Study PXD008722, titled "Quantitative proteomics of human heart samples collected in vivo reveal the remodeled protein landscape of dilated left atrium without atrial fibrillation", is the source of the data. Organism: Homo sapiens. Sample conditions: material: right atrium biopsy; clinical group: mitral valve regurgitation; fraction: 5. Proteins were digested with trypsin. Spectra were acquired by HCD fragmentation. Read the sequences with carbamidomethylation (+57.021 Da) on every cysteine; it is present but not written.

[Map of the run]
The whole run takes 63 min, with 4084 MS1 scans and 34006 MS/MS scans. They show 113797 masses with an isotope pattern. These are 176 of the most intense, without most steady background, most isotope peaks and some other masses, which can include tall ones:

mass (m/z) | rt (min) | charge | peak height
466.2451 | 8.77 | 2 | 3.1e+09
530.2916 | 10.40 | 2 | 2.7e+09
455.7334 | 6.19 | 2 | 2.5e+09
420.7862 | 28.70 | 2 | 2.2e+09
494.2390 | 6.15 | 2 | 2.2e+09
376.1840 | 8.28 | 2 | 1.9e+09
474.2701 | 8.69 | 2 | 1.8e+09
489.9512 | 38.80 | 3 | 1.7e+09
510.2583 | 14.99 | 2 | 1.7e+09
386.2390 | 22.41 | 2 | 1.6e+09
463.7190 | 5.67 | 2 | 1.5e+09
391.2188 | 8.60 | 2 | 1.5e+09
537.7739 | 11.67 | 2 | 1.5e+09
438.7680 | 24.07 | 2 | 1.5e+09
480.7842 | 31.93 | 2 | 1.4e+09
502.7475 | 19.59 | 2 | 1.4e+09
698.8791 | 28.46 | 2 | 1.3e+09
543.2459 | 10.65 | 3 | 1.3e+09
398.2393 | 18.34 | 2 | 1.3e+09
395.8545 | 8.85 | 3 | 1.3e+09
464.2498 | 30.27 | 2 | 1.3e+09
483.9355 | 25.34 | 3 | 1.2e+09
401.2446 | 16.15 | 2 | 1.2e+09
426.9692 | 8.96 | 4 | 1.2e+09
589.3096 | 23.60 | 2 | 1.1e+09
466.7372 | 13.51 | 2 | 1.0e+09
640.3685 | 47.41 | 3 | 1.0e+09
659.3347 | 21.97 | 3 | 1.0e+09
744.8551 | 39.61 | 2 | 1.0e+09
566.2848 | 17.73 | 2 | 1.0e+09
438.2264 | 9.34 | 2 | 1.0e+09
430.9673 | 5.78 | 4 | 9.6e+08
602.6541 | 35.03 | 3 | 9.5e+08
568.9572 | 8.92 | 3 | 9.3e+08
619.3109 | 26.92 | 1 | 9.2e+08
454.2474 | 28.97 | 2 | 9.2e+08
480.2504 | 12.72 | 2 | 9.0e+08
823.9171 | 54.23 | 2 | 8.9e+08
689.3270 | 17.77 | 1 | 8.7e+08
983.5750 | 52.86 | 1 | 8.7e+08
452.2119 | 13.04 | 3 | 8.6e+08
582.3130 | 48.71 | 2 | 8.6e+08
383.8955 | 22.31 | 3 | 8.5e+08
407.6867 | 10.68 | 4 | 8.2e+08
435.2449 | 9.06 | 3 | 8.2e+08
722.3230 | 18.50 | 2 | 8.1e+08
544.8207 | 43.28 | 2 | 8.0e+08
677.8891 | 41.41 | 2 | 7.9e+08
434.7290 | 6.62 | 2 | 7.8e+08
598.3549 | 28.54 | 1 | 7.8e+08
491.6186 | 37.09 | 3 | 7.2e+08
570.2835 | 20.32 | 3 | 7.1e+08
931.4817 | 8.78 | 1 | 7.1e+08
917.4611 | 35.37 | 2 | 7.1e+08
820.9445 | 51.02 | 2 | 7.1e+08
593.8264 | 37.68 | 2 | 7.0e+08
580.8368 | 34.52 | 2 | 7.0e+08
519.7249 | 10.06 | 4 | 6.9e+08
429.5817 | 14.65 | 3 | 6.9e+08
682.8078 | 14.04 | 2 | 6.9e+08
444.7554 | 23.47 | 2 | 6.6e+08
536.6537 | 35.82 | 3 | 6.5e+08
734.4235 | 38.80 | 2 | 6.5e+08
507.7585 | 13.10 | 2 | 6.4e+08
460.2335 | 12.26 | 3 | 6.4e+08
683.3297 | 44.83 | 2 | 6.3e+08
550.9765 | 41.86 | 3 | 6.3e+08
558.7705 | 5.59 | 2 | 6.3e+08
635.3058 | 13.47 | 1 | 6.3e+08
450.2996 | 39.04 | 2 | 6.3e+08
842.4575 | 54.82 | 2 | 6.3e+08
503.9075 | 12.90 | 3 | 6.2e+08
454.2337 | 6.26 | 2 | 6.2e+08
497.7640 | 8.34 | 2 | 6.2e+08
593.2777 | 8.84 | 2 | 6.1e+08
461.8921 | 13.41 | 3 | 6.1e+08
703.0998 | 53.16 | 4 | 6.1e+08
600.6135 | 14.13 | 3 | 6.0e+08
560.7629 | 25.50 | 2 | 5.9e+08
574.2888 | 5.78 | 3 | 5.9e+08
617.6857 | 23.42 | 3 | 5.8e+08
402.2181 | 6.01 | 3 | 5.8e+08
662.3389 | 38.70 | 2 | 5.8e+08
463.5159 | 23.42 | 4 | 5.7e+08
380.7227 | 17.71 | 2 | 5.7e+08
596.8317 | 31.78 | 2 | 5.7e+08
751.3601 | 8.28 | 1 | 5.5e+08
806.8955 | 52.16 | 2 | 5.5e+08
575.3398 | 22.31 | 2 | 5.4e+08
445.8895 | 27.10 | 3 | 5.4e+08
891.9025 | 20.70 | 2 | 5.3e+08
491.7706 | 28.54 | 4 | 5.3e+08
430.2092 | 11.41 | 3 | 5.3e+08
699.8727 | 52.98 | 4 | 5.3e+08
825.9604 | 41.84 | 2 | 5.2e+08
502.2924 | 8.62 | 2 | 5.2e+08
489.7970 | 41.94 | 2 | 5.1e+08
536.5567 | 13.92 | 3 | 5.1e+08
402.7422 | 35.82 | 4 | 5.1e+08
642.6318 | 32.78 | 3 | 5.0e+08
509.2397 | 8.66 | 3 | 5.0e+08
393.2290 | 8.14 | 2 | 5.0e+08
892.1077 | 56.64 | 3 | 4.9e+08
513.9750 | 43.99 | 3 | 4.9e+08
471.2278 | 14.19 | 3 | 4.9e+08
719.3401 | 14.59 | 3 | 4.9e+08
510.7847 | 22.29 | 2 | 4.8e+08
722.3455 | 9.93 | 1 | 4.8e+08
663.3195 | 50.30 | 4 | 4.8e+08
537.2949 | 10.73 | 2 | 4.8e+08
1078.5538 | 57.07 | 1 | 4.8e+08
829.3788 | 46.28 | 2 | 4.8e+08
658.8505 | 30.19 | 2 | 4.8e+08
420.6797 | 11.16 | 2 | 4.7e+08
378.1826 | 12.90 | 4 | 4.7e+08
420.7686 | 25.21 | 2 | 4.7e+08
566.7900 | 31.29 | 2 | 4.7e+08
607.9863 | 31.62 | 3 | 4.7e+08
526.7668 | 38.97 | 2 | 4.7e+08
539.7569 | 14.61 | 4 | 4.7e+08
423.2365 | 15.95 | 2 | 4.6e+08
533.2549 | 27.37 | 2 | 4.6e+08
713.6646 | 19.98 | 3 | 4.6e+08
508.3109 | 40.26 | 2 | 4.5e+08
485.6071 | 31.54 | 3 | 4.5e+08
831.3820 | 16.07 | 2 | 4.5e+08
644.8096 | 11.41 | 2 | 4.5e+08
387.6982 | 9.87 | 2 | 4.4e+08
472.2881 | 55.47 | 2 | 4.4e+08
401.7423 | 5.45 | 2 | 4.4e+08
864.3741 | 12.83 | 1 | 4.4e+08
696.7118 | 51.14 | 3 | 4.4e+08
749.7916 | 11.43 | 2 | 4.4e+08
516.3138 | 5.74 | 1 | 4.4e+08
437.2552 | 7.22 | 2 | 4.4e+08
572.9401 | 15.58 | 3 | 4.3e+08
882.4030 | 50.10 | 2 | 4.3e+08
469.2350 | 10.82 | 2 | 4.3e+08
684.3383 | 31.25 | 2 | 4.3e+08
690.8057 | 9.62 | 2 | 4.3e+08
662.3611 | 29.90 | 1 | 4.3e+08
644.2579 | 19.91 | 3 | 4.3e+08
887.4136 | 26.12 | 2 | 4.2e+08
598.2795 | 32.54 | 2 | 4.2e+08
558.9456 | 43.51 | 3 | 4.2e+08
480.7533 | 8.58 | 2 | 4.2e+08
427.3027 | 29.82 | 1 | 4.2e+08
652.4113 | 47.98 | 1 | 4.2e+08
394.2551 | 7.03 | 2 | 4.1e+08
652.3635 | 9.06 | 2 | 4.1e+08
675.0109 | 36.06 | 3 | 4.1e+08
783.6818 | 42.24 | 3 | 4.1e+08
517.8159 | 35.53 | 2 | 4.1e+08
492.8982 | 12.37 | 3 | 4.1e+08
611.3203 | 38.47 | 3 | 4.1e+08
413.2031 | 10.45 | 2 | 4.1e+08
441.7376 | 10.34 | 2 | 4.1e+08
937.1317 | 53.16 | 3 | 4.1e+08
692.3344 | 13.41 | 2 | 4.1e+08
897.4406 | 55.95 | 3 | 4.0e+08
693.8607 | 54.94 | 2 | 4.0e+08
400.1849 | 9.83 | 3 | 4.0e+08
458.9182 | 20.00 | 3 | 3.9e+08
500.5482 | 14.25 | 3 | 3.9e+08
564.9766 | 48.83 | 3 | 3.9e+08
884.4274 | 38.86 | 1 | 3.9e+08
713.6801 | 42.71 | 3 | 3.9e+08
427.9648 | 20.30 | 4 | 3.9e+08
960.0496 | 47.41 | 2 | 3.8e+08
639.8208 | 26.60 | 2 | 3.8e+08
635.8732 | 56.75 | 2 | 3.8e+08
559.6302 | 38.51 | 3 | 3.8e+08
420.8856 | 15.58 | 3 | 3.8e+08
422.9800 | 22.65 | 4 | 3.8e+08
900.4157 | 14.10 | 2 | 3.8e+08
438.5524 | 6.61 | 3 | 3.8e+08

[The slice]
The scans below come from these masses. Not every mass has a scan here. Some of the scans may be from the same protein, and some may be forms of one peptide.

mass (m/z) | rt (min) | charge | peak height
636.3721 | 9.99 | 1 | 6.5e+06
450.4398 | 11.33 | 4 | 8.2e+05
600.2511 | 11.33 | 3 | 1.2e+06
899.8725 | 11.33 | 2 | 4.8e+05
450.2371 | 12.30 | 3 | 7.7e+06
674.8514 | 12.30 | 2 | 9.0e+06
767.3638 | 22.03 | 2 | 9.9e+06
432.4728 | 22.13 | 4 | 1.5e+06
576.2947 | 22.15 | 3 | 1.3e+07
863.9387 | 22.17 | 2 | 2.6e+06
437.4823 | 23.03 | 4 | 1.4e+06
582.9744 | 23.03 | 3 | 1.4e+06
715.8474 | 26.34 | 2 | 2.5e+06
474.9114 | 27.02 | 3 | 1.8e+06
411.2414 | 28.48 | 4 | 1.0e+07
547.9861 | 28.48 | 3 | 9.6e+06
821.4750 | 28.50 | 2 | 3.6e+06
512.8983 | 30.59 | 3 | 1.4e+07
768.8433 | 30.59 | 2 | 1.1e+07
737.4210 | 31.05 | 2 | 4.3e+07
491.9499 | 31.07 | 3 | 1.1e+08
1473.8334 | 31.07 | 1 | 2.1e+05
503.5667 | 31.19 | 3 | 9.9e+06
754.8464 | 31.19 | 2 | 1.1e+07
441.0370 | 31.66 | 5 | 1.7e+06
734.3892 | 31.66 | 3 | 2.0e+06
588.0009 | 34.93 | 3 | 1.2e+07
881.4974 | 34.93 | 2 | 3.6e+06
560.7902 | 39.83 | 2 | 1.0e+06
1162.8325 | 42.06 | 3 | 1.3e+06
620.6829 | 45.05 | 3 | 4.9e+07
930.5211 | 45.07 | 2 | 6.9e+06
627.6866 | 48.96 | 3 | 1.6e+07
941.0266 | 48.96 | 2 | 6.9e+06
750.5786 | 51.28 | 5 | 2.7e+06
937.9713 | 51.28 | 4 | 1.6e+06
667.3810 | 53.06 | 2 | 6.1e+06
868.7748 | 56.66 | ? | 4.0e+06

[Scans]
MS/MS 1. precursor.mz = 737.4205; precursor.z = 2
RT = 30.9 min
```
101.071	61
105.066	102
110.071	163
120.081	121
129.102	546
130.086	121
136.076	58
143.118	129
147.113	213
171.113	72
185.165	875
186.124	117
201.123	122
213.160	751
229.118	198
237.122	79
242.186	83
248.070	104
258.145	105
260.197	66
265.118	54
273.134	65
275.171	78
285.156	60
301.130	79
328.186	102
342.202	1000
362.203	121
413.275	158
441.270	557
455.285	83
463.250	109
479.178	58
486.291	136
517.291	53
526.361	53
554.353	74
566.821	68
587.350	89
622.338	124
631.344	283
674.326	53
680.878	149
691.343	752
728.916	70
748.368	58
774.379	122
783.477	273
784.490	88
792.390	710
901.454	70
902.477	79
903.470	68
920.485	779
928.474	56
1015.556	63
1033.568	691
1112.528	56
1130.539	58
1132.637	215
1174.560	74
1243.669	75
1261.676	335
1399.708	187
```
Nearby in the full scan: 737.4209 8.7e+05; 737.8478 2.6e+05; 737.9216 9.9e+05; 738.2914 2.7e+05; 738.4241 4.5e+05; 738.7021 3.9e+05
Proposed peptide: LVEVIKTPMTSQK
Probability correct: 0.99
Lower-ranked matches: none in contention
Assignments:
101.071	imm(Q)
129.102	y1-H2O
130.086	y1-NH3
147.113	y1
185.165	a2
201.123	VE-CO internal
213.160	b2
229.118	VE internal
242.186	IK internal
258.145	y2-NH3
275.171	y2
328.186	VEV internal
342.202	b3
362.203	y3
413.275	a4
441.270	b4
463.250	y4
517.291	y9++
526.361	a5
554.353	b5
566.821	y10++
622.338	y11-H2O++
631.344	y11++
680.878	y12++
691.343	y6
774.379	y7-H2O
792.390	y7
902.477	y8-H2O
920.485	y8
1015.556	y9-H2O
1033.568	y9
1132.637	y10
1243.669	y11-H2O
1261.676	y11

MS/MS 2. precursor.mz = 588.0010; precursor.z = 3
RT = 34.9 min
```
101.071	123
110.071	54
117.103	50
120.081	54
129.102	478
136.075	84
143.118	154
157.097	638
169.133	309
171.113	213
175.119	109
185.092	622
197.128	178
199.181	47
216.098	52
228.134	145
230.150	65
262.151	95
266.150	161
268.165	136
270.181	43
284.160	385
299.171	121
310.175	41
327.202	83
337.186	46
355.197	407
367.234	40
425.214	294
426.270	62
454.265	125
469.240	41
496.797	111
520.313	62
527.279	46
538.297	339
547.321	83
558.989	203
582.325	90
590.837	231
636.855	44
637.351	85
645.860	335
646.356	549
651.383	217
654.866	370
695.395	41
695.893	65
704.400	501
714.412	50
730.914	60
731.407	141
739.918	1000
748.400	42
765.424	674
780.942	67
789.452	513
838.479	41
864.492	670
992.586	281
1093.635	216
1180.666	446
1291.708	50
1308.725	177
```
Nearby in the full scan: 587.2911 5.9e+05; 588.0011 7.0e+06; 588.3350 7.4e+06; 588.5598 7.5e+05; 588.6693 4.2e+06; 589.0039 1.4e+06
Proposed peptide: SPVAVQSTKVNLLYSR
Probability correct: 0.99
Lower-ranked matches: none in contention
Assignments:
101.071	imm(Q)
136.075	imm(Y)
143.118	VA-CO internal
157.097	a2
169.133	PV-CO internal
171.113	VA internal
175.119	y1
185.092	b2
197.128	PV internal
216.098	QS internal
228.134	VQ internal
230.150	TK internal
262.151	y2
266.150	b3-H2O
268.165	PVA internal
270.181	VAV internal
284.160	b3
299.171	AVQ internal
327.202	a4
337.186	b4-H2O
355.197	b4
367.234	PVAV internal
425.214	y3
426.270	a5
454.265	b5
496.797	y8++
538.297	y4
547.321	y9++
558.989	y15+++
582.325	b6
590.837	y10++
645.860	y11-H2O++
646.356	y11-NH3++
651.383	y5
654.866	y11++
695.395	y12-H2O++
695.893	y12-NH3++
704.400	y12++
730.914	y13-H2O++
731.407	y13-NH3++
739.918	y13++
748.400	y6-NH3
765.424	y6
780.942	y14-NH3++
789.452	y14++
864.492	y7
992.586	y8
1093.635	y9
1180.666	y10
1291.708	y11-NH3
1308.725	y11

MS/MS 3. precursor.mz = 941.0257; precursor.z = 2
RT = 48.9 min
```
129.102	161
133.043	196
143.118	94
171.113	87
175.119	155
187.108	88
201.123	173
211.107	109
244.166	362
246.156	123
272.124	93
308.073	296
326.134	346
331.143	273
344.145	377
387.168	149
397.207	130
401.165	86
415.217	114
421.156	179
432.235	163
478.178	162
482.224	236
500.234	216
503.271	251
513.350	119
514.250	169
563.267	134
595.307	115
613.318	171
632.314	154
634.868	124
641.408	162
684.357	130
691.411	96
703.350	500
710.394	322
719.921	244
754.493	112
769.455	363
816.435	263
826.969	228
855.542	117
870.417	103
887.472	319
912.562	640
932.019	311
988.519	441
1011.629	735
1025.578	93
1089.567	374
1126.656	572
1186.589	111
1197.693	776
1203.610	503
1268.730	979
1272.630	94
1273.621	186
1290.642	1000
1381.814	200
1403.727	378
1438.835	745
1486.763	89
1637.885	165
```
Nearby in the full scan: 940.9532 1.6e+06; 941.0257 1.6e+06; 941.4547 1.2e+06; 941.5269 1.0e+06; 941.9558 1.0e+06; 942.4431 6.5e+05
Proposed peptide: EVDVGLAADVGTLQRLPK
Probability correct: 0.99
Lower-ranked matches: none in contention
Assignments:
129.102	y1-H2O
201.123	a2
211.107	b2-H2O
244.166	y2
272.124	DVG internal
326.134	b3-H2O
344.145	b3
482.224	b5-H2O
500.234	b5
513.350	y4
595.307	b6-H2O
613.318	b6
634.868	y12++
641.408	y5
684.357	b7
691.411	y13++
719.921	y14++
754.493	y6
769.455	y15++
826.969	y16++
855.542	y7
870.417	b9
912.562	y8
932.019	p-H2O++
1011.629	y9
1126.656	y10
1197.693	y11
1268.730	y12
1381.814	y13
1438.835	y14
1637.885	b16
Probably mixed in: AVCM[+15.9949]LSNTTAIAEAWAR, charge 2, m/z 940.96; its peaks: b2 171.113, y1 175.119, y2 246.156, b3 331.143, y3 432.235, b4 478.178, y4 503.271, y5 632.314, y6 703.350, y7 816.435, y8 887.472, y9 988.519, y10 1089.567, y11 1203.610, y12 1290.642, y13 1403.727

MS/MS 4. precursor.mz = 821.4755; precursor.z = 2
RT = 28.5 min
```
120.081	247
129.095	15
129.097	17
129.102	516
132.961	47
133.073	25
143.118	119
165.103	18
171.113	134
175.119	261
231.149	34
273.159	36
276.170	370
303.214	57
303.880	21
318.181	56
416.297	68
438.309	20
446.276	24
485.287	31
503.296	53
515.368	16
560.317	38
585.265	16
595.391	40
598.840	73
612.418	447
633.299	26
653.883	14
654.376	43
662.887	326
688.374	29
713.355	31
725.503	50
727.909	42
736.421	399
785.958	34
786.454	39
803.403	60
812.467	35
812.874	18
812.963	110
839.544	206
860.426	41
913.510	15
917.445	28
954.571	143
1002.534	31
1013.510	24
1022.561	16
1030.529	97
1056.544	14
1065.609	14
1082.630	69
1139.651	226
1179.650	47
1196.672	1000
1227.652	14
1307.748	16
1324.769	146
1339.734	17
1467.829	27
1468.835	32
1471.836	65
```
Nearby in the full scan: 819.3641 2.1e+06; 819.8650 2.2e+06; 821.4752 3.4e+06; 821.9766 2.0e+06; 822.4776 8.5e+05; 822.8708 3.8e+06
Proposed peptide: AVFKGGQDNIPVLKR
Probability correct: 0.99
Lower-ranked matches: none in contention
Assignments:
120.081	imm(F)
143.118	a2
171.113	b2
175.119	y1
276.170	FK internal
303.214	y2
318.181	b3
416.297	y3
438.309	PVLK internal
446.276	b4
485.287	b5-H2O
503.296	b5
515.368	y4
560.317	b6
595.391	y5-NH3
598.840	y11++
612.418	y5
653.883	y12-H2O++
654.376	y12-NH3++
662.887	y12++
688.374	b7
725.503	y6
727.909	y13-NH3++
736.421	y13++
785.958	y14++
786.454	y14++ 13C
803.403	b8
812.467	p-H2O++
812.963	p-NH3++
839.544	y7
917.445	b9
954.571	y8
1002.534	a10
1013.510	b10-NH3
1030.529	b10
1065.609	y9-NH3
1082.630	y9
1139.651	y10
1179.650	y11-NH3
1196.672	y11
1307.748	y12-NH3
1324.769	y12
1339.734	b13
1467.829	b14
1468.835	b14 13C
1471.836	y13

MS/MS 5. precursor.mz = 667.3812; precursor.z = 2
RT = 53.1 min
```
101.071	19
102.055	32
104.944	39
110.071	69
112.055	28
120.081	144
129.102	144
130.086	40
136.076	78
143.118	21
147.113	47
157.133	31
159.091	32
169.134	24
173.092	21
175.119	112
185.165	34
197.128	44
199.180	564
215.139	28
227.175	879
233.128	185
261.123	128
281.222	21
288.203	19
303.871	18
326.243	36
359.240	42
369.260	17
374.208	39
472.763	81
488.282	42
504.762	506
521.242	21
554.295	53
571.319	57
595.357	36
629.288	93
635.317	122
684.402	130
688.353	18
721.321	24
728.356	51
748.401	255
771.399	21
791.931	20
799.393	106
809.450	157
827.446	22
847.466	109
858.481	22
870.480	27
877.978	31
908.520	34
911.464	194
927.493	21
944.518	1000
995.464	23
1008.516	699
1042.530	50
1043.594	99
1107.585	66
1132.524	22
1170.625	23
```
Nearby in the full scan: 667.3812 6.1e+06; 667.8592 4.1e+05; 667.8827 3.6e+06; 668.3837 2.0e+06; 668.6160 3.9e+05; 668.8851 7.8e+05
Proposed peptide: LLVPYLM[+15.9949]EAIR
Probability correct: 0.99
Lower-ranked matches: none in contention
Assignments:
102.055	imm(E)
136.076	imm(Y)
169.134	VP-CO internal
175.119	y1
197.128	VP internal
199.180	a2
227.175	b2
233.128	PY-CO internal
261.123	PY internal
288.203	y2
326.243	b3
359.240	y3
374.208	PYL internal
472.763	y8-CH4SO++
488.282	y4
504.762	y8++
521.242	PYLM[+15.9949] internal
554.295	y9++
571.319	y5-CH4SO
635.317	y5
684.402	y6-CH4SO
721.321	PYLM[+15.9949]EA internal
748.401	y6
847.466	y7-CH4SO
911.464	y7
944.518	y8-CH4SO
1008.516	y8
1043.594	y9-CH4SO
1107.585	y9

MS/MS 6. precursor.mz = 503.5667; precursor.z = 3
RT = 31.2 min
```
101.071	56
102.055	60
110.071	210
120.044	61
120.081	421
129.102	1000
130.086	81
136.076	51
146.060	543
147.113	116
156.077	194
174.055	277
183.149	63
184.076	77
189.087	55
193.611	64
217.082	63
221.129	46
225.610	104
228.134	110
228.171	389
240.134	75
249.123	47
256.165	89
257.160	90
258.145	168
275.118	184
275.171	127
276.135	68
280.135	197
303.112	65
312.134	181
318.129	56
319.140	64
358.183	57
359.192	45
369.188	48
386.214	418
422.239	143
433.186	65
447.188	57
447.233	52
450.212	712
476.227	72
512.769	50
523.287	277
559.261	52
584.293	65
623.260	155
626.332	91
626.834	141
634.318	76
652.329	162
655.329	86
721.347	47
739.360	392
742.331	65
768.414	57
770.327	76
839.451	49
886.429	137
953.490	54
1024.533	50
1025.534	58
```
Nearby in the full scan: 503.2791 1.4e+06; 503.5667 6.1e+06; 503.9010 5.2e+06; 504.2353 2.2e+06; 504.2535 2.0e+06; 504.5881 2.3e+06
Proposed peptide: M[+15.9949]REW[+3.9949]FSETFQK
Probability correct: 0.90
Lower-ranked matches: none in contention
Assignments:
101.071	imm(Q)
102.055	imm(E)
120.081	imm(F)
129.102	y1-H2O
130.086	y1-NH3
147.113	y1
257.160	y2-H2O
258.145	y2-NH3
275.171	y2
312.134	b4++
318.129	SET internal
369.188	b3-CH4SO
422.239	y3
433.186	b3
476.227	REW[+3.9949] internal
523.287	y4
559.261	b4-CH4SO
623.260	b4
634.318	y5-H2O
652.329	y5
721.347	y6-H2O
739.360	y6
742.331	a5
770.327	b5
886.429	y7

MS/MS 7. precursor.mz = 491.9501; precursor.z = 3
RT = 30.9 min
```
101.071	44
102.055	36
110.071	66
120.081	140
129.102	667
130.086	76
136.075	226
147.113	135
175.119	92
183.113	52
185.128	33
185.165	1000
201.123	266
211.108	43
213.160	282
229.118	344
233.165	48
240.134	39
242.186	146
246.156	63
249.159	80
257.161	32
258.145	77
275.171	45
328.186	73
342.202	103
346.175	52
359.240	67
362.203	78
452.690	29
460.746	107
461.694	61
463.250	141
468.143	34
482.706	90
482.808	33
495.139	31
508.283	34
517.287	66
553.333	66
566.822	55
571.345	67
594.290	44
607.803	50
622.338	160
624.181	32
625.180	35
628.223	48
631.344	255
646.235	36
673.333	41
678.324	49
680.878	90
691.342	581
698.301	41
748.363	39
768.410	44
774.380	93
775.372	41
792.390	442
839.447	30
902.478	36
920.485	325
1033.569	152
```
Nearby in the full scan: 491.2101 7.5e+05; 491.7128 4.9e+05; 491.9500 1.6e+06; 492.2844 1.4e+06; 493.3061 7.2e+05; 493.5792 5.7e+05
The same neutral mass as scan 1, in a different charge state and at about the same time. The peaks in common include that scan's y6, y7, y8, y9, y9++, y10++, y11++ and y12++.
Proposed peptide: LVEVIKTPMTSQK
Probability correct: 0.99
Lower-ranked matches: none in contention
Assignments:
101.071	imm(Q)
102.055	imm(E)
129.102	y1-H2O
130.086	y1-NH3
147.113	y1
185.165	a2
201.123	VE-CO internal
211.108	VE-H2O internal
213.160	b2
229.118	VE internal
242.186	IK internal
257.161	y2-H2O
258.145	y2-NH3
275.171	y2
328.186	VEV internal
342.202	b3
346.175	y6++
362.203	y3
460.746	y8++
463.250	y4
508.283	y9-H2O++
517.287	y9++
566.822	y10++
594.290	y5
622.338	y11-H2O++
631.344	y11++
673.333	y6-H2O
680.878	y12++
691.342	y6
774.380	y7-H2O
792.390	y7
902.478	y8-H2O
920.485	y8
1033.569	y9

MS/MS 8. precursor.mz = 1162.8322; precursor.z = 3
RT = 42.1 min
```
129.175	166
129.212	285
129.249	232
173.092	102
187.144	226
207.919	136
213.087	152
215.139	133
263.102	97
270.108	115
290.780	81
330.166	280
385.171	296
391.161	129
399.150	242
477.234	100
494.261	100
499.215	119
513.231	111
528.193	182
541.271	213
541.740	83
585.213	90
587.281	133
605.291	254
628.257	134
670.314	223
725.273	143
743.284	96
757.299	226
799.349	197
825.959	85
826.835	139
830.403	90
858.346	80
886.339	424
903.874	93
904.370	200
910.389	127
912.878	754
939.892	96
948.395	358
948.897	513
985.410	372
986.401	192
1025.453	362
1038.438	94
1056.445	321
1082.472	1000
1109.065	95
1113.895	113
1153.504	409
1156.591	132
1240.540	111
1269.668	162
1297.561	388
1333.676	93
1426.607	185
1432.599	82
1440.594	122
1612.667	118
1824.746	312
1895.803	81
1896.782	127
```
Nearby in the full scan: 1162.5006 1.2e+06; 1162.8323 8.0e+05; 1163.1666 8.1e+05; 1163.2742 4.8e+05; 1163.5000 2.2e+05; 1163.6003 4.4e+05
Proposed peptide: TIDFQPGASGEEEEVAPDGEEGSAGPEEERPDGP via the M+2 peak
Probability correct: 0.99
Lower-ranked matches: none in contention
Assignments:
173.092	y2
187.144	a2
213.087	PD internal
215.139	b2
263.102	DF internal
270.108	y3-H2O
330.166	b3
385.171	y4
391.161	DFQ internal
399.150	PDGE internal
477.234	b4
499.215	PGASGE internal
513.231	y9++
528.193	PDGEE internal
541.271	y5
541.740	y10++
585.213	PDGEEG internal
587.281	b5-H2O
605.291	b5
670.314	y6
799.349	y7
830.403	b8
903.874	y18-H2O++
904.370	y18-NH3++
910.389	y8-H2O
912.878	y18++
948.395	y19++
948.897	y19++ 13C
1025.453	y9
1082.472	y10
1153.504	y11
1240.540	y12
1297.561	y13
1426.607	y14
1440.594	y29++
1612.667	y16
1824.746	y18

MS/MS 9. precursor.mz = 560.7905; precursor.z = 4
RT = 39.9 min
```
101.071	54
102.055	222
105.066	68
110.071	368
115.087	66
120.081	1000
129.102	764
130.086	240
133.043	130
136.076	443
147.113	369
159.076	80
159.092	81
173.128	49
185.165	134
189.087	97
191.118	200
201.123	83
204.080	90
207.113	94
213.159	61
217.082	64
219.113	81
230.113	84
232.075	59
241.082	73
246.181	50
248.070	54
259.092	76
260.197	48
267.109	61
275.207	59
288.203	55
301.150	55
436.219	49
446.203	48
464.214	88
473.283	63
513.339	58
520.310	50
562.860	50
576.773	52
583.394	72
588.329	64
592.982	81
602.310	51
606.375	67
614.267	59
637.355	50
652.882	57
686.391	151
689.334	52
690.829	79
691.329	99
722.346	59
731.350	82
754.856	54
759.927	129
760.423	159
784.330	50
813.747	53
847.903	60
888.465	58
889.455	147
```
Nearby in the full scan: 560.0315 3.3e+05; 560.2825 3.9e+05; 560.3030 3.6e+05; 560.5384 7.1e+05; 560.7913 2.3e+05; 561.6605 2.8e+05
Proposed peptide: TGAAYPCFCSPQRLELLKK via the M+1 peak
Probability correct: 0.99
Lower-ranked matches: none in contention
Assignments:
101.071	imm(Q)
102.055	imm(E)
120.081	imm(F)
129.102	y1-H2O
130.086	y1-NH3
133.043	imm(C(cam))
136.076	imm(Y)
147.113	y1
159.076	b2
230.113	b3
275.207	y2
301.150	b4
436.219	a5
446.203	b5-H2O
464.214	b5
562.860	y9++
606.375	y10++
686.391	y11++
759.927	y12++
760.423	y12++ 13C
888.465	y14++

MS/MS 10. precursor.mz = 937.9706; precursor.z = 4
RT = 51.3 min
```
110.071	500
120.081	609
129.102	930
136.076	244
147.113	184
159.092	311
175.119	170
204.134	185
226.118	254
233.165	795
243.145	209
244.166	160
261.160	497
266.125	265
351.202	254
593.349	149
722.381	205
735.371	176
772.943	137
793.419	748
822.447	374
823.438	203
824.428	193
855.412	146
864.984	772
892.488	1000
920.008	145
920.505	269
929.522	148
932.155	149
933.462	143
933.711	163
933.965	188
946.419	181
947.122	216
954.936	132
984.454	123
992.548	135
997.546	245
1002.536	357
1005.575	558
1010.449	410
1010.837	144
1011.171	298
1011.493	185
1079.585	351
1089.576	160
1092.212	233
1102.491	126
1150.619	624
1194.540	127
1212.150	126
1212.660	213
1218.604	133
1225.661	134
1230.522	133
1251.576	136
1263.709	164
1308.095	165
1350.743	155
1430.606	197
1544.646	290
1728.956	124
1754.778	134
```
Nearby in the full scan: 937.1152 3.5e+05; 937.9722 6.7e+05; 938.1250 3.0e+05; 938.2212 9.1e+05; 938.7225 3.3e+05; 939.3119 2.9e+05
Proposed peptide: FIVDGWHEMDAENPLHQPSPSLNKLVAENKFGK via the M+1 peak
Probability correct: 0.99
Lower-ranked matches: none in contention
Assignments:
110.071	imm(H)
120.081	imm(F)
129.102	y1-H2O
147.113	y1
159.092	imm(W)
204.134	y2
226.118	QP internal
233.165	a2
243.145	b2-H2O
261.160	b2
266.125	HQ internal
351.202	y3
722.381	y6
772.943	y14++
793.419	y7
855.412	b7
864.984	y16++
892.488	y8
920.008	y17-H2O++
920.505	y17-NH3++
933.462	p-NH3++++
933.711	p-NH3++++ 13C
933.965	p-NH3++++ 13C2
946.419	b16++
984.454	b8
997.546	y18++
1005.575	y9
1010.449	b17++
1010.837	y27+++
1011.171	y27+++ 13C
1102.491	b19++
1150.619	y21-H2O++
1194.540	b21++
1230.522	b10
1308.095	b23++
1430.606	b12
1544.646	b13
1728.956	y16
1754.778	b15

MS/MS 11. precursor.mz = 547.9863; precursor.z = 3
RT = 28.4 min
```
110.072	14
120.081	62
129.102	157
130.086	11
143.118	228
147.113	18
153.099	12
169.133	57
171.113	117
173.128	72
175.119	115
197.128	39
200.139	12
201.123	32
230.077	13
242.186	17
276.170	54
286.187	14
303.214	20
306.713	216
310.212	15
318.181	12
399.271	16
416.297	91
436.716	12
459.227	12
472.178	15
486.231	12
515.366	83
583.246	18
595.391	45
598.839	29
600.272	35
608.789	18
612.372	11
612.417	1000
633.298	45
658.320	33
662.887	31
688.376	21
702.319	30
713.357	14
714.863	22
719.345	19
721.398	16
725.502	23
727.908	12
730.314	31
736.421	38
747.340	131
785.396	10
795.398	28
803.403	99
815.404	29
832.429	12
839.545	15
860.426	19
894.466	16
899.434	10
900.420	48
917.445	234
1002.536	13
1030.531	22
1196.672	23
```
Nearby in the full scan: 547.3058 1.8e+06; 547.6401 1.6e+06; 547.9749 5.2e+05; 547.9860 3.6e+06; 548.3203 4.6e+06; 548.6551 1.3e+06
Same neutral mass as scan 4, at another charge and at about the same time. Recurring here: scan 4's y4, y5, y6, y7, y11, y11++, y12++ and y13++.
Proposed peptide: AVFKGGQDNIPVLKR
Probability correct: 0.99
Lower-ranked matches: none in contention
Assignments:
120.081	imm(F)
143.118	a2
153.099	b2-H2O
169.133	PV-CO internal
171.113	b2
175.119	y1
197.128	PV internal
200.139	y3-NH3++
230.077	DN internal
242.186	LK internal
276.170	FK internal
286.187	y2-NH3
303.214	y2
306.713	y5++
310.212	IPV internal
318.181	b3
399.271	y3-NH3
416.297	y3
459.227	b9++
515.366	y4
595.391	y5-NH3
598.839	y11++
612.417	y5
662.887	y12++
688.376	b7
725.502	y6
727.908	y13-NH3++
736.421	y13++
785.396	b8-H2O
803.403	b8
839.545	y7
899.434	b9-H2O
900.420	b9-NH3
917.445	b9
1002.536	a10
1030.531	b10
1196.672	y11

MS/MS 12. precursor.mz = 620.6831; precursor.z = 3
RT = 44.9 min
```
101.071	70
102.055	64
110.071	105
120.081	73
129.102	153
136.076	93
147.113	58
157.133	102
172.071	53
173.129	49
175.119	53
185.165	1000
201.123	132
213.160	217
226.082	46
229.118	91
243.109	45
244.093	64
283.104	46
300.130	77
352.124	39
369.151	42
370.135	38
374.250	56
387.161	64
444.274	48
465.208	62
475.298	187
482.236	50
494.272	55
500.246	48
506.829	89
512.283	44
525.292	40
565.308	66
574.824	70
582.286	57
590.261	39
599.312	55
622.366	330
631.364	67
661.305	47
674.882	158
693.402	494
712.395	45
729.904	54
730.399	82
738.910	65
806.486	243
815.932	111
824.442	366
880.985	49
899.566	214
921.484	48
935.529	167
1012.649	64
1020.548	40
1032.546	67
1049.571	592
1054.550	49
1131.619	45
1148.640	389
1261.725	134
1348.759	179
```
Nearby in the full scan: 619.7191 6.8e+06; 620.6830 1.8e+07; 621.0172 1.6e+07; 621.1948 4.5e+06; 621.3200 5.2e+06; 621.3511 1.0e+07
Proposed peptide: VIGNQSLVNELAFTARK
Probability correct: 0.99
Lower-ranked matches: none in contention
Assignments:
101.071	imm(Q)
102.055	imm(E)
120.081	imm(F)
129.102	y1-H2O
147.113	y1
172.071	GN internal
173.129	SL-CO internal
185.165	a2
201.123	SL internal
213.160	b2
226.082	NE-H2O internal
243.109	NQ internal
244.093	NE internal
300.130	GNQ internal
374.250	y3
387.161	GNQS internal
475.298	y4
494.272	b5-H2O
512.283	b5
525.292	y9++
574.824	y10++
582.286	b6-NH3
599.312	b6
622.366	y5
631.364	y11++
674.882	y12++
693.402	y6
712.395	b7
729.904	y13-H2O++
730.399	y13-NH3++
738.910	y13++
806.486	y7
815.932	y15-NH3++
824.442	y15++
880.985	y16++
935.529	y8
1032.546	y9-NH3
1049.571	y9
1054.550	b10
1131.619	y10-NH3
1148.640	y10
1261.725	y11
1348.759	y12

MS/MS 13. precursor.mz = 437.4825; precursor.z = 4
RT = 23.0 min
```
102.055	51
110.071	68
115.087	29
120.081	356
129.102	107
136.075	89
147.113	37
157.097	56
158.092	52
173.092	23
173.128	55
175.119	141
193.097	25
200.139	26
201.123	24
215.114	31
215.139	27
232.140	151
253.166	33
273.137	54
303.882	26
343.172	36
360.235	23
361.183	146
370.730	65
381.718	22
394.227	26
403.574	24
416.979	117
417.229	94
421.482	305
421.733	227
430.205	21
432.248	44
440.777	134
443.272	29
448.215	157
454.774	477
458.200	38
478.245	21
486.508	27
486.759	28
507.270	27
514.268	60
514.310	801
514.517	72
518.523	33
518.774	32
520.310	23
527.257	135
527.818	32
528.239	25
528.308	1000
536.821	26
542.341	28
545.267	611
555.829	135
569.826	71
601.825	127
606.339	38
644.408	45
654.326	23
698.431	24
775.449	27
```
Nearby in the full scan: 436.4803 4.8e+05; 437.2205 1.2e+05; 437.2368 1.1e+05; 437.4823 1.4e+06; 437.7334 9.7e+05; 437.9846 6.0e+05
Proposed peptide: LRLSNRPAFM[+15.9949]PSEGR
Probability correct: 0.99
Lower-ranked matches: none in contention
Assignments:
102.055	imm(E)
120.081	imm(F)
158.092	y1-NH3
173.128	LS-CO internal
175.119	y1
201.123	LS internal
215.114	y2-NH3
232.140	y2
253.166	b2-NH3
273.137	y5++
343.172	y3-H2O
361.183	y3
370.730	b6++
421.482	p-CH4SO++++
421.733	p-CH4SO++++ 13C
430.205	y4-H2O
448.215	y4
454.774	b8++
527.257	y5-H2O
528.239	y5-NH3
528.308	b9++
545.267	y5
601.825	b10++

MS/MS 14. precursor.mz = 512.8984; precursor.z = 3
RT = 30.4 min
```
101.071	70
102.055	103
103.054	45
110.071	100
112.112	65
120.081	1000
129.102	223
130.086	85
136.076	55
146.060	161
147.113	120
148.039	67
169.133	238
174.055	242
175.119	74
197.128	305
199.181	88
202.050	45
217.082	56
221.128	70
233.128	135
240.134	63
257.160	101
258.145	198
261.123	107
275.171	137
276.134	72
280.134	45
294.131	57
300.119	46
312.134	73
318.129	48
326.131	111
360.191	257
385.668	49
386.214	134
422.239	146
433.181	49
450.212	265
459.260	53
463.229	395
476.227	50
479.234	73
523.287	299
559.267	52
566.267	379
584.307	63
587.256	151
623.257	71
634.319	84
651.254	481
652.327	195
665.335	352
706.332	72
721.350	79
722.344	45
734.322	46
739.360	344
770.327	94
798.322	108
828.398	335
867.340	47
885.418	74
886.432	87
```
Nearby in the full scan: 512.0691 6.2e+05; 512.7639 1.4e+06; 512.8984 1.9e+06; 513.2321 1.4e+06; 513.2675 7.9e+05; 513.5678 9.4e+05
Against scan 6, the neutral mass is about 28.00 Da heavier. Recurring here: that scan's y1, y2, y3, y4, y5, y6 and y7. Moved by the same mass, divided by the ion's charge: that scan's b4 to 651.254, b4++ to 326.131, b5 to 798.322.
Proposed peptide: M[+15.9949]REW[+31.9898]FSETFQK
Probability correct: 0.90
Lower-ranked matches: none in contention
Assignments:
101.071	imm(Q)
102.055	imm(E)
120.081	imm(F)
129.102	y1-H2O
130.086	y1-NH3
147.113	y1
257.160	y2-H2O
258.145	y2-NH3
275.171	y2
300.119	SET-H2O internal
318.129	SET internal
326.131	b4++
422.239	y3
523.287	y4
587.256	b4-CH4SO
623.257	a4
634.319	y5-H2O
651.254	b4
652.327	y5
721.350	y6-H2O
734.322	b5-CH4SO
739.360	y6
770.327	a5
798.322	b5
867.340	b6-H2O
886.432	y7

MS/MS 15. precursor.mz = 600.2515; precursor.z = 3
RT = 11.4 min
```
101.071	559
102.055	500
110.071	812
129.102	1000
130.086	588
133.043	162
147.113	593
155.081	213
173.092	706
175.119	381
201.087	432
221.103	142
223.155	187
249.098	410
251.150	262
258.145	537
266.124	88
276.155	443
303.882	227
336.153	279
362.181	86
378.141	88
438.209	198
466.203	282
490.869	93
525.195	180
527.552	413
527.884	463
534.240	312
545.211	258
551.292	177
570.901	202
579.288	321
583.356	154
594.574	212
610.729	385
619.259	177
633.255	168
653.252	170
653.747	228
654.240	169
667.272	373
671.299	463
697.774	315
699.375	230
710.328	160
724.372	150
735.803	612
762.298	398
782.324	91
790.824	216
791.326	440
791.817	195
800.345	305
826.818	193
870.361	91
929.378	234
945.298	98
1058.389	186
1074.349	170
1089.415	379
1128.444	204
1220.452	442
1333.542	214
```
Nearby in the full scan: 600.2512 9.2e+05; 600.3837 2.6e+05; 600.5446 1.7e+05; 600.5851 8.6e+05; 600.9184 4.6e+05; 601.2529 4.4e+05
Proposed peptide: AEQHLMCEEHEEEK
Probability correct: 0.99
Lower-ranked matches: none in contention
Assignments:
101.071	imm(Q)
102.055	imm(E)
110.071	imm(H)
129.102	y1-H2O
130.086	y1-NH3
133.043	imm(C(cam))
147.113	y1
173.092	a2
201.087	b2
223.155	HL-CO internal
251.150	HL internal
258.145	y2-H2O
266.124	QH internal
276.155	y2
336.153	y5++
438.209	a4
466.203	b4
490.869	y11+++
525.195	EEHE internal
534.240	y4
545.211	y8++
551.292	a5
579.288	b5
594.574	p-NH3+++
610.729	y9++
633.255	b10++
667.272	y10++
671.299	y5
697.774	b11++
710.328	b6
735.803	y11++
762.298	b12++
782.324	y6-H2O
790.824	y12-H2O++
791.326	y12-NH3++
800.345	y6
826.818	b13++
870.361	b7
929.378	y7
1089.415	y8
1128.444	b9
1220.452	y9
1333.542	y10

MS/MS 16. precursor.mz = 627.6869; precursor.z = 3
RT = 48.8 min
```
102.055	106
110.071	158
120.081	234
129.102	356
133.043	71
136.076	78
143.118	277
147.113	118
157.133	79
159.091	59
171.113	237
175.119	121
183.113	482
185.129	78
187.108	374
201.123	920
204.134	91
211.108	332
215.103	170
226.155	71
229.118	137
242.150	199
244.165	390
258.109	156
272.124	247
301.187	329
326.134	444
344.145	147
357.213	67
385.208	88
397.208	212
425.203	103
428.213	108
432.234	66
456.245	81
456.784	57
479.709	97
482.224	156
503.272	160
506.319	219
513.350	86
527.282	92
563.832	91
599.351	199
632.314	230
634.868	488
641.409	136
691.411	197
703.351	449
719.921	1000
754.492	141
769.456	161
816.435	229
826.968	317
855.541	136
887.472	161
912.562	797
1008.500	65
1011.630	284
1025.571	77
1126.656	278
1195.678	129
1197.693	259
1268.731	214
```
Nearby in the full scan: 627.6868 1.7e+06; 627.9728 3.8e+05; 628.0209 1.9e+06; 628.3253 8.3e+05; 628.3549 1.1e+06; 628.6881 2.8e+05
Same neutral mass as scan 3, in a different charge state and at about the same time. Shared peaks include scan 3's y10, y11, y12, y12++, y13++, y14++, y15++ and y16++.
Proposed peptide: EVDVGLAADVGTLQRLPK
Probability correct: 0.99
Lower-ranked matches: none in contention
Assignments:
102.055	a1
129.102	y1-H2O
147.113	y1
157.133	LA-CO internal
185.129	LA internal
187.108	VD-CO internal
201.123	a2
211.108	b2-H2O
215.103	VD internal
226.155	y2-H2O
229.118	b2
242.150	LQ internal
244.165	y2
258.109	AAD internal
272.124	DVG internal
326.134	b3-H2O
344.145	b3
385.208	DVGL internal
425.203	b4-H2O
456.784	y8++
482.224	b5-H2O
506.319	y9++
513.350	y4
563.832	y10++
599.351	y11++
634.868	y12++
641.409	y5
691.411	y13++
719.921	y14++
754.492	y6
769.456	y15++
826.968	y16++
855.541	y7
912.562	y8
1008.500	b11-H2O
1011.630	y9
1126.656	y10
1197.693	y11
1268.731	y12
Probably mixed in: AVCM[+15.9949]LSNTTAIAEAWAR, charge 3, m/z 627.64; its peaks: b2 171.113, y1 175.119, y3 432.234, y4 503.272, y5 632.314, y6 703.351, y7 816.435, y8 887.472

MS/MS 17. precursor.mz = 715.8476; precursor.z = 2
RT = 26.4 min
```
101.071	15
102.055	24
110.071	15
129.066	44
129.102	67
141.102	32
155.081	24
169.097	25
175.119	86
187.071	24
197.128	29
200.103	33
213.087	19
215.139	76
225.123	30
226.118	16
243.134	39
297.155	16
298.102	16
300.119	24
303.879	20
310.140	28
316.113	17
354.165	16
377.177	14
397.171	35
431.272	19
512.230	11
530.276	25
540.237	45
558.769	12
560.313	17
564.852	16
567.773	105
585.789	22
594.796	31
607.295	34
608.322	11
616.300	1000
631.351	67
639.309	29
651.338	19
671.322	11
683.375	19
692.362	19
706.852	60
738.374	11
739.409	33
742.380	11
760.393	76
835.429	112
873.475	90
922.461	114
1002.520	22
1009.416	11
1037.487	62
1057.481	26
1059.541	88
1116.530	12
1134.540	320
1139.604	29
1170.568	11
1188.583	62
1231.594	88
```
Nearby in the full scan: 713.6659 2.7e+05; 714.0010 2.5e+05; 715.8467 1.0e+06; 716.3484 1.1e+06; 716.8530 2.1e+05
Proposed peptide: GAAPPDSPVVYSDR
Probability correct: 0.99
Lower-ranked matches: none in contention
Assignments:
101.071	a2
129.066	b2
141.102	AP-CO internal
169.097	AP internal
175.119	y1
197.128	PV internal
200.103	b3
213.087	PD internal
297.155	b4
300.119	PDS internal
310.140	PPD internal
377.177	y3
397.171	PPDS internal
540.237	y4
558.769	y10-H2O++
567.773	y10++
607.295	y11-H2O++
616.300	y11++
639.309	y5
738.374	y6
835.429	y7
922.461	y8
1037.487	y9
1116.530	y10-H2O
1134.540	y10
1231.594	y11

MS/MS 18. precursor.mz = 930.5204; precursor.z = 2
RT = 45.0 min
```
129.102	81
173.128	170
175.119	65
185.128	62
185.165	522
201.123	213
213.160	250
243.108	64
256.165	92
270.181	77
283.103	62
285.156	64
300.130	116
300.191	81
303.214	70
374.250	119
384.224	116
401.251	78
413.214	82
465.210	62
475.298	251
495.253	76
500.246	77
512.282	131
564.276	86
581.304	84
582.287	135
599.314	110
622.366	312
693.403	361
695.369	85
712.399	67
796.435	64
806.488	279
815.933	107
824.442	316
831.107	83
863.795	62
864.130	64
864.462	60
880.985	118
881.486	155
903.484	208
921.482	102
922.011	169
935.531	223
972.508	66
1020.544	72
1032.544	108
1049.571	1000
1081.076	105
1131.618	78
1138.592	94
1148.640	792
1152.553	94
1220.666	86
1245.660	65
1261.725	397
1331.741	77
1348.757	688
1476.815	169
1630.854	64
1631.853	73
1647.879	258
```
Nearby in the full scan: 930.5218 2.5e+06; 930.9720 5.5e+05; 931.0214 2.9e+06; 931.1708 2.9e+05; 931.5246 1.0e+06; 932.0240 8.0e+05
The same neutral mass as scan 12, at another charge and at about the same time. The peaks in common include that scan's y7, y8, y9, y10, y11, y12, y15++ and y16++.
Proposed peptide: VIGNQSLVNELAFTARK
Probability correct: 0.99
Lower-ranked matches: none in contention
Assignments:
129.102	y1-H2O
173.128	SL-CO internal
185.128	LA internal
185.165	a2
201.123	SL internal
213.160	b2
243.108	NQ internal
270.181	b3
285.156	IGN internal
300.130	GNQ internal
300.191	SLV internal
303.214	y2
374.250	y3
384.224	b4
413.214	IGNQ internal
475.298	y4
495.253	b5-NH3
512.282	b5
581.304	b6-H2O
582.287	b6-NH3
599.314	b6
622.366	y5
693.403	y6
695.369	b7-NH3
712.399	b7
806.488	y7
815.933	y15-NH3++
824.442	y15++
880.985	y16++
881.486	y16++ 13C
922.011	p-NH3++
935.531	y8
1032.544	y9-NH3
1049.571	y9
1131.618	y10-NH3
1148.640	y10
1220.666	b12-H2O
1261.725	y11
1331.741	y12-NH3
1348.757	y12
1476.815	y13
1630.854	y15-NH3
1631.853	y15-NH3 13C
1647.879	y15

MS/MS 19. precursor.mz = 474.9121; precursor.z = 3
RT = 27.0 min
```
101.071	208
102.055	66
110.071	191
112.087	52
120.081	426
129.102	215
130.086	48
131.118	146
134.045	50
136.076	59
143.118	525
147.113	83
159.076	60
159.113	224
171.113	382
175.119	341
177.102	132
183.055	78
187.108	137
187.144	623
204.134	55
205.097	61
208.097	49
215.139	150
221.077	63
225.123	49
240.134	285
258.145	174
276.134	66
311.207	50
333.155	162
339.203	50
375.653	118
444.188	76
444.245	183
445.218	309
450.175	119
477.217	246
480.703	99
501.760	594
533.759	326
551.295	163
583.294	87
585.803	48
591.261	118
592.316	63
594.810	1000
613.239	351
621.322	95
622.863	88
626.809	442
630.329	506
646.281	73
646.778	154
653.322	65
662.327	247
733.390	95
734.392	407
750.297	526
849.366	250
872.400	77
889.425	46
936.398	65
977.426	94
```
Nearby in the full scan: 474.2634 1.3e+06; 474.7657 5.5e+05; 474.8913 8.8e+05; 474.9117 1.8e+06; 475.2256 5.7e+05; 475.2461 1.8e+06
Proposed peptide: VASVLGTMEM[+15.9949]GRR
Probability correct: 0.50
Lower-ranked matches: VASVLGTM[+15.9949]EMGRR [0.45]
Positional isomers that this scan does not fully resolve.
Assignments (best match):
102.055	imm(E)
112.087	imm(R-NH3)
143.118	a2
171.113	b2
175.119	y1
240.134	b3-H2O
258.145	b3
339.203	b4-H2O
445.218	y8-CH4SO++
477.217	y8++
501.760	y9-CH4SO++
533.759	y9++
551.295	y10-CH4SO++
583.294	y10++
594.810	y11-CH4SO++
626.809	y11++
630.329	y12-CH4SO++
653.322	y12-H2O++
662.327	y12++
889.425	y8-CH4SO
936.398	y8-NH3

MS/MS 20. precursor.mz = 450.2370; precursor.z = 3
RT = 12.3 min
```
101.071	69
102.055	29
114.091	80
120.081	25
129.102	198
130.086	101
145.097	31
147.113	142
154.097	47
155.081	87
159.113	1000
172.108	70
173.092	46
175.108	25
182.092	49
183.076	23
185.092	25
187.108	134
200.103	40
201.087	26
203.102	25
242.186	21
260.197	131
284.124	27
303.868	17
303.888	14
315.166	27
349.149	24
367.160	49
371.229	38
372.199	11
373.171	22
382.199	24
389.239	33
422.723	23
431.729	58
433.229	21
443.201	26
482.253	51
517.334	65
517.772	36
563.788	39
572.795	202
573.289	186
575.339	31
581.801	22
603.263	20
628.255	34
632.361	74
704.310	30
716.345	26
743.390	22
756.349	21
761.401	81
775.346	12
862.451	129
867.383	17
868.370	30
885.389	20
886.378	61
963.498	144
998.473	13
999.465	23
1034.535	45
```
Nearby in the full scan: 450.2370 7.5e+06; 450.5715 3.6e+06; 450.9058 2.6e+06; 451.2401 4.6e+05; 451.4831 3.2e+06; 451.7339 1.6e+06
Proposed peptide: SVQATTEN[+0.9840]KELK
Probability correct: 0.99
Lower-ranked matches: none in contention
Assignments:
101.071	imm(Q)
102.055	imm(E)
129.102	y1-H2O
130.086	y1-NH3
145.097	AT-CO internal
147.113	y1
155.081	AT-H2O internal
159.113	a2
172.108	QA-CO internal
173.092	AT internal
175.108	TT-CO internal
185.092	TT-H2O internal
187.108	b2
200.103	QA internal
203.102	TT internal
242.186	y2-H2O
260.197	y2
315.166	b3
371.229	y3-H2O
372.199	y6-H2O++
373.171	EN[+0.9840]K internal
389.239	y3
422.723	y7-H2O++
431.729	y7++
482.253	y8++
517.334	y4
517.772	y9++
572.795	y10-H2O++
573.289	y10-NH3++
581.801	y10++
632.361	y5
743.390	y6-H2O
761.401	y6
862.451	y7
963.498	y8
1034.535	y9

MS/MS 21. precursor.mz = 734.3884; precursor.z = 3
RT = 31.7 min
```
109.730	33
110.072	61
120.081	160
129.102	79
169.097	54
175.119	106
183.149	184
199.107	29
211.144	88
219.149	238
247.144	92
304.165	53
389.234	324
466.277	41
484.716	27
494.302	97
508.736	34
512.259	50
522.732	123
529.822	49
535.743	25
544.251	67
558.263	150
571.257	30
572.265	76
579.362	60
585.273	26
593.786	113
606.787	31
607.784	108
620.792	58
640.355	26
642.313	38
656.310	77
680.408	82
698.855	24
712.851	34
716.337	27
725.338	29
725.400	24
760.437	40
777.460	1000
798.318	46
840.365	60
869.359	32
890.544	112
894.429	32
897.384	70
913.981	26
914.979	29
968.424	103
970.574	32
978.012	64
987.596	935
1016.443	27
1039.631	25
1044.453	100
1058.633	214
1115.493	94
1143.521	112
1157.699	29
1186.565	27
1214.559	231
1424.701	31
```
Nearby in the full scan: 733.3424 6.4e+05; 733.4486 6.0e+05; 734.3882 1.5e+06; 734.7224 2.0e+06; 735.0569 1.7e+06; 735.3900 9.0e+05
Proposed peptide: VFGAHKDCEVAPLPTIYKR
Probability correct: 0.99
Lower-ranked matches: none in contention
Assignments:
110.072	imm(H)
120.081	imm(F)
169.097	AP internal
175.119	y1
183.149	PL-CO internal
199.107	PT internal
211.144	PL internal
219.149	a2
247.144	b2
304.165	b3
389.234	y6++
466.277	y3
494.302	y8++
512.259	b5
522.732	b9++
529.822	y9++
572.265	b10++
579.362	y4
607.784	b11++
640.355	b6
656.310	b12++
680.408	y5
712.851	b13++
760.437	y6-NH3
777.460	y6
890.544	y7
913.981	y15++
970.574	y8-NH3
978.012	y17++
987.596	y8
1044.453	b9
1058.633	y9
1143.521	b10
1157.699	y10
1186.565	a11
1214.559	b11
1424.701	b13

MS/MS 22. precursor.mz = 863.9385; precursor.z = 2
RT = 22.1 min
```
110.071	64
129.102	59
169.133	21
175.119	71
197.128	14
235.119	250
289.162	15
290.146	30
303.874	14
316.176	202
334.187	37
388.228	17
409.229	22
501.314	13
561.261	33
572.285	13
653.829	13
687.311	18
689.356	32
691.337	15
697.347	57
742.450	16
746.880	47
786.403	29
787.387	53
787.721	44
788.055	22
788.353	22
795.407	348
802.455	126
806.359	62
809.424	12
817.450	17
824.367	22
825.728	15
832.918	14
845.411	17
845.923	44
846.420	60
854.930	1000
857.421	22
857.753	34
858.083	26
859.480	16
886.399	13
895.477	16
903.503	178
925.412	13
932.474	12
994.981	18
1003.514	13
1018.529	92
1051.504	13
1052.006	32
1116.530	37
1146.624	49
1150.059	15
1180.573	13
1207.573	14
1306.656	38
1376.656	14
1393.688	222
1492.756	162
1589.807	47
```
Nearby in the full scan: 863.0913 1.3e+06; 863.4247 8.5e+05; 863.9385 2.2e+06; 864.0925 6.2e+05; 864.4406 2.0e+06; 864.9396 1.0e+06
Proposed peptide: HPVSCKDTPGFIVNR
Probability correct: 0.99
Lower-ranked matches: none in contention
Assignments:
110.071	imm(H)
169.133	PV-CO internal
175.119	y1
197.128	PV internal
235.119	b2
289.162	y2
316.176	b3-H2O
334.187	b3
388.228	y3
501.314	y4
572.285	PVSCK internal
653.829	y11++
687.311	PVSCKD internal
691.337	b6-H2O
697.347	y12++
746.880	y13++
786.403	y14-H2O++
795.407	y14++
802.455	y7
806.359	b7-H2O
824.367	b7
854.930	p-H2O++
903.503	y8
925.412	b8
1018.529	y9
1146.624	y10
1306.656	y11
1376.656	y12-NH3
1393.688	y12
1492.756	y13
1589.807	y14

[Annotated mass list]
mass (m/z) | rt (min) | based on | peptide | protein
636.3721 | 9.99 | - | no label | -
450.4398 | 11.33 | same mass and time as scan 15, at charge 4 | AEQHLMCEEHEEEK | TRIM54
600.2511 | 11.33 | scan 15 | AEQHLMCEEHEEEK | TRIM54
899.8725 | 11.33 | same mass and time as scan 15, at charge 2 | AEQHLMCEEHEEEK | TRIM54
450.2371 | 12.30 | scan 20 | SVQATTEN[+0.9840]KELK | ECH1
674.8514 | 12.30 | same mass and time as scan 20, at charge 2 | SVQATTEN[+0.9840]KELK | ECH1
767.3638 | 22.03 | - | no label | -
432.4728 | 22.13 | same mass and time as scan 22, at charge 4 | HPVSCKDTPGFIVNR | HADH
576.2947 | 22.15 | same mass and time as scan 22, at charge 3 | HPVSCKDTPGFIVNR | HADH
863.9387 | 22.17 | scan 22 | HPVSCKDTPGFIVNR | HADH
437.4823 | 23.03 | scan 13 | LRLSNRPAFM[+15.9949]PSEGR | ACTN1
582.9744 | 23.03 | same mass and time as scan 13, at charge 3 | LRLSNRPAFM[+15.9949]PSEGR | ACTN1
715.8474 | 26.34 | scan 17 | GAAPPDSPVVYSDR | LMCD1
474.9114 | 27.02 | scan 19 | VASVLGTMEM[+15.9949]GRR (site uncertain) | AKR7A2
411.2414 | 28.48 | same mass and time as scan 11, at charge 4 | AVFKGGQDNIPVLKR | ATP1A3
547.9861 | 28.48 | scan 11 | AVFKGGQDNIPVLKR | ATP1A3
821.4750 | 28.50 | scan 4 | AVFKGGQDNIPVLKR | ATP1A3
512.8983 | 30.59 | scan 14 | M[+15.9949]REW[+31.9898]FSETFQK | APOC1
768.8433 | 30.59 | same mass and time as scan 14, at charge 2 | M[+15.9949]REW[+31.9898]FSETFQK | APOC1
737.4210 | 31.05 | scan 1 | LVEVIKTPMTSQK | HADH
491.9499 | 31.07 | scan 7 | LVEVIKTPMTSQK | HADH
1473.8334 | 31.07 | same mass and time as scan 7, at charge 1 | LVEVIKTPMTSQK | HADH
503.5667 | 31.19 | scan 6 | M[+15.9949]REW[+3.9949]FSETFQK | APOC1
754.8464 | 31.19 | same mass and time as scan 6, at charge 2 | M[+15.9949]REW[+3.9949]FSETFQK | APOC1
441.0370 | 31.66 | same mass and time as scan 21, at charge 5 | VFGAHKDCEVAPLPTIYKR | TRIM54
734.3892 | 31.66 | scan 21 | VFGAHKDCEVAPLPTIYKR | TRIM54
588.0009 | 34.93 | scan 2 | SPVAVQSTKVNLLYSR | ECH1
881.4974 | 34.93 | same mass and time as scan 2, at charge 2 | SPVAVQSTKVNLLYSR | ECH1
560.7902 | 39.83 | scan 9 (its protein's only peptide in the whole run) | TGAAYPCFCSPQRLELLKK via the M+1 peak | EARS2 (rests on one peptide)
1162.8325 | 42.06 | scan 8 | TIDFQPGASGEEEEVAPDGEEGSAGPEEERPDGP via the M+2 peak | TRIM54
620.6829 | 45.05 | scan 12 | VIGNQSLVNELAFTARK | ECH1
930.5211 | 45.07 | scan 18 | VIGNQSLVNELAFTARK | ECH1
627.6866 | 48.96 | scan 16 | EVDVGLAADVGTLQRLPK | ECH1
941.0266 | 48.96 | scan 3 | EVDVGLAADVGTLQRLPK | ECH1
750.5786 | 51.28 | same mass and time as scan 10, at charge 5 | FIVDGWHEMDAENPLHQPSPSLNKLVAENKFGK via the M+1 peak | HADH
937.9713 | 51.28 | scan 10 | FIVDGWHEMDAENPLHQPSPSLNKLVAENKFGK via the M+1 peak | HADH
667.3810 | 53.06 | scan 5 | LLVPYLM[+15.9949]EAIR | HADH
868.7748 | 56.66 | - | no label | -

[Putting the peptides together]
- Scans 1, 5, 7, 10 and 22: 4 peptides of Hydroxyacyl-coenzyme A dehydrogenase, mitochondrial (HADH, Q16836). These scans cover residues 180-192, 207-232 and 272-304 of its 314 residues.
- Scans 2, 3, 12, 16, 18 and 20: 4 peptides of Delta(3,5)-Delta(2,4)-dienoyl-CoA isomerase, mitochondrial (ECH1, Q13011). These scans cover residues 197-231, 268-283 and 310-321 of its 328 residues.
- Scans 8, 15 and 21: 3 peptides of Tripartite motif-containing protein 54 (TRIM54, Q9BYV2). These scans cover residues 120-133, 151-169 and 325-358 of its 358 residues.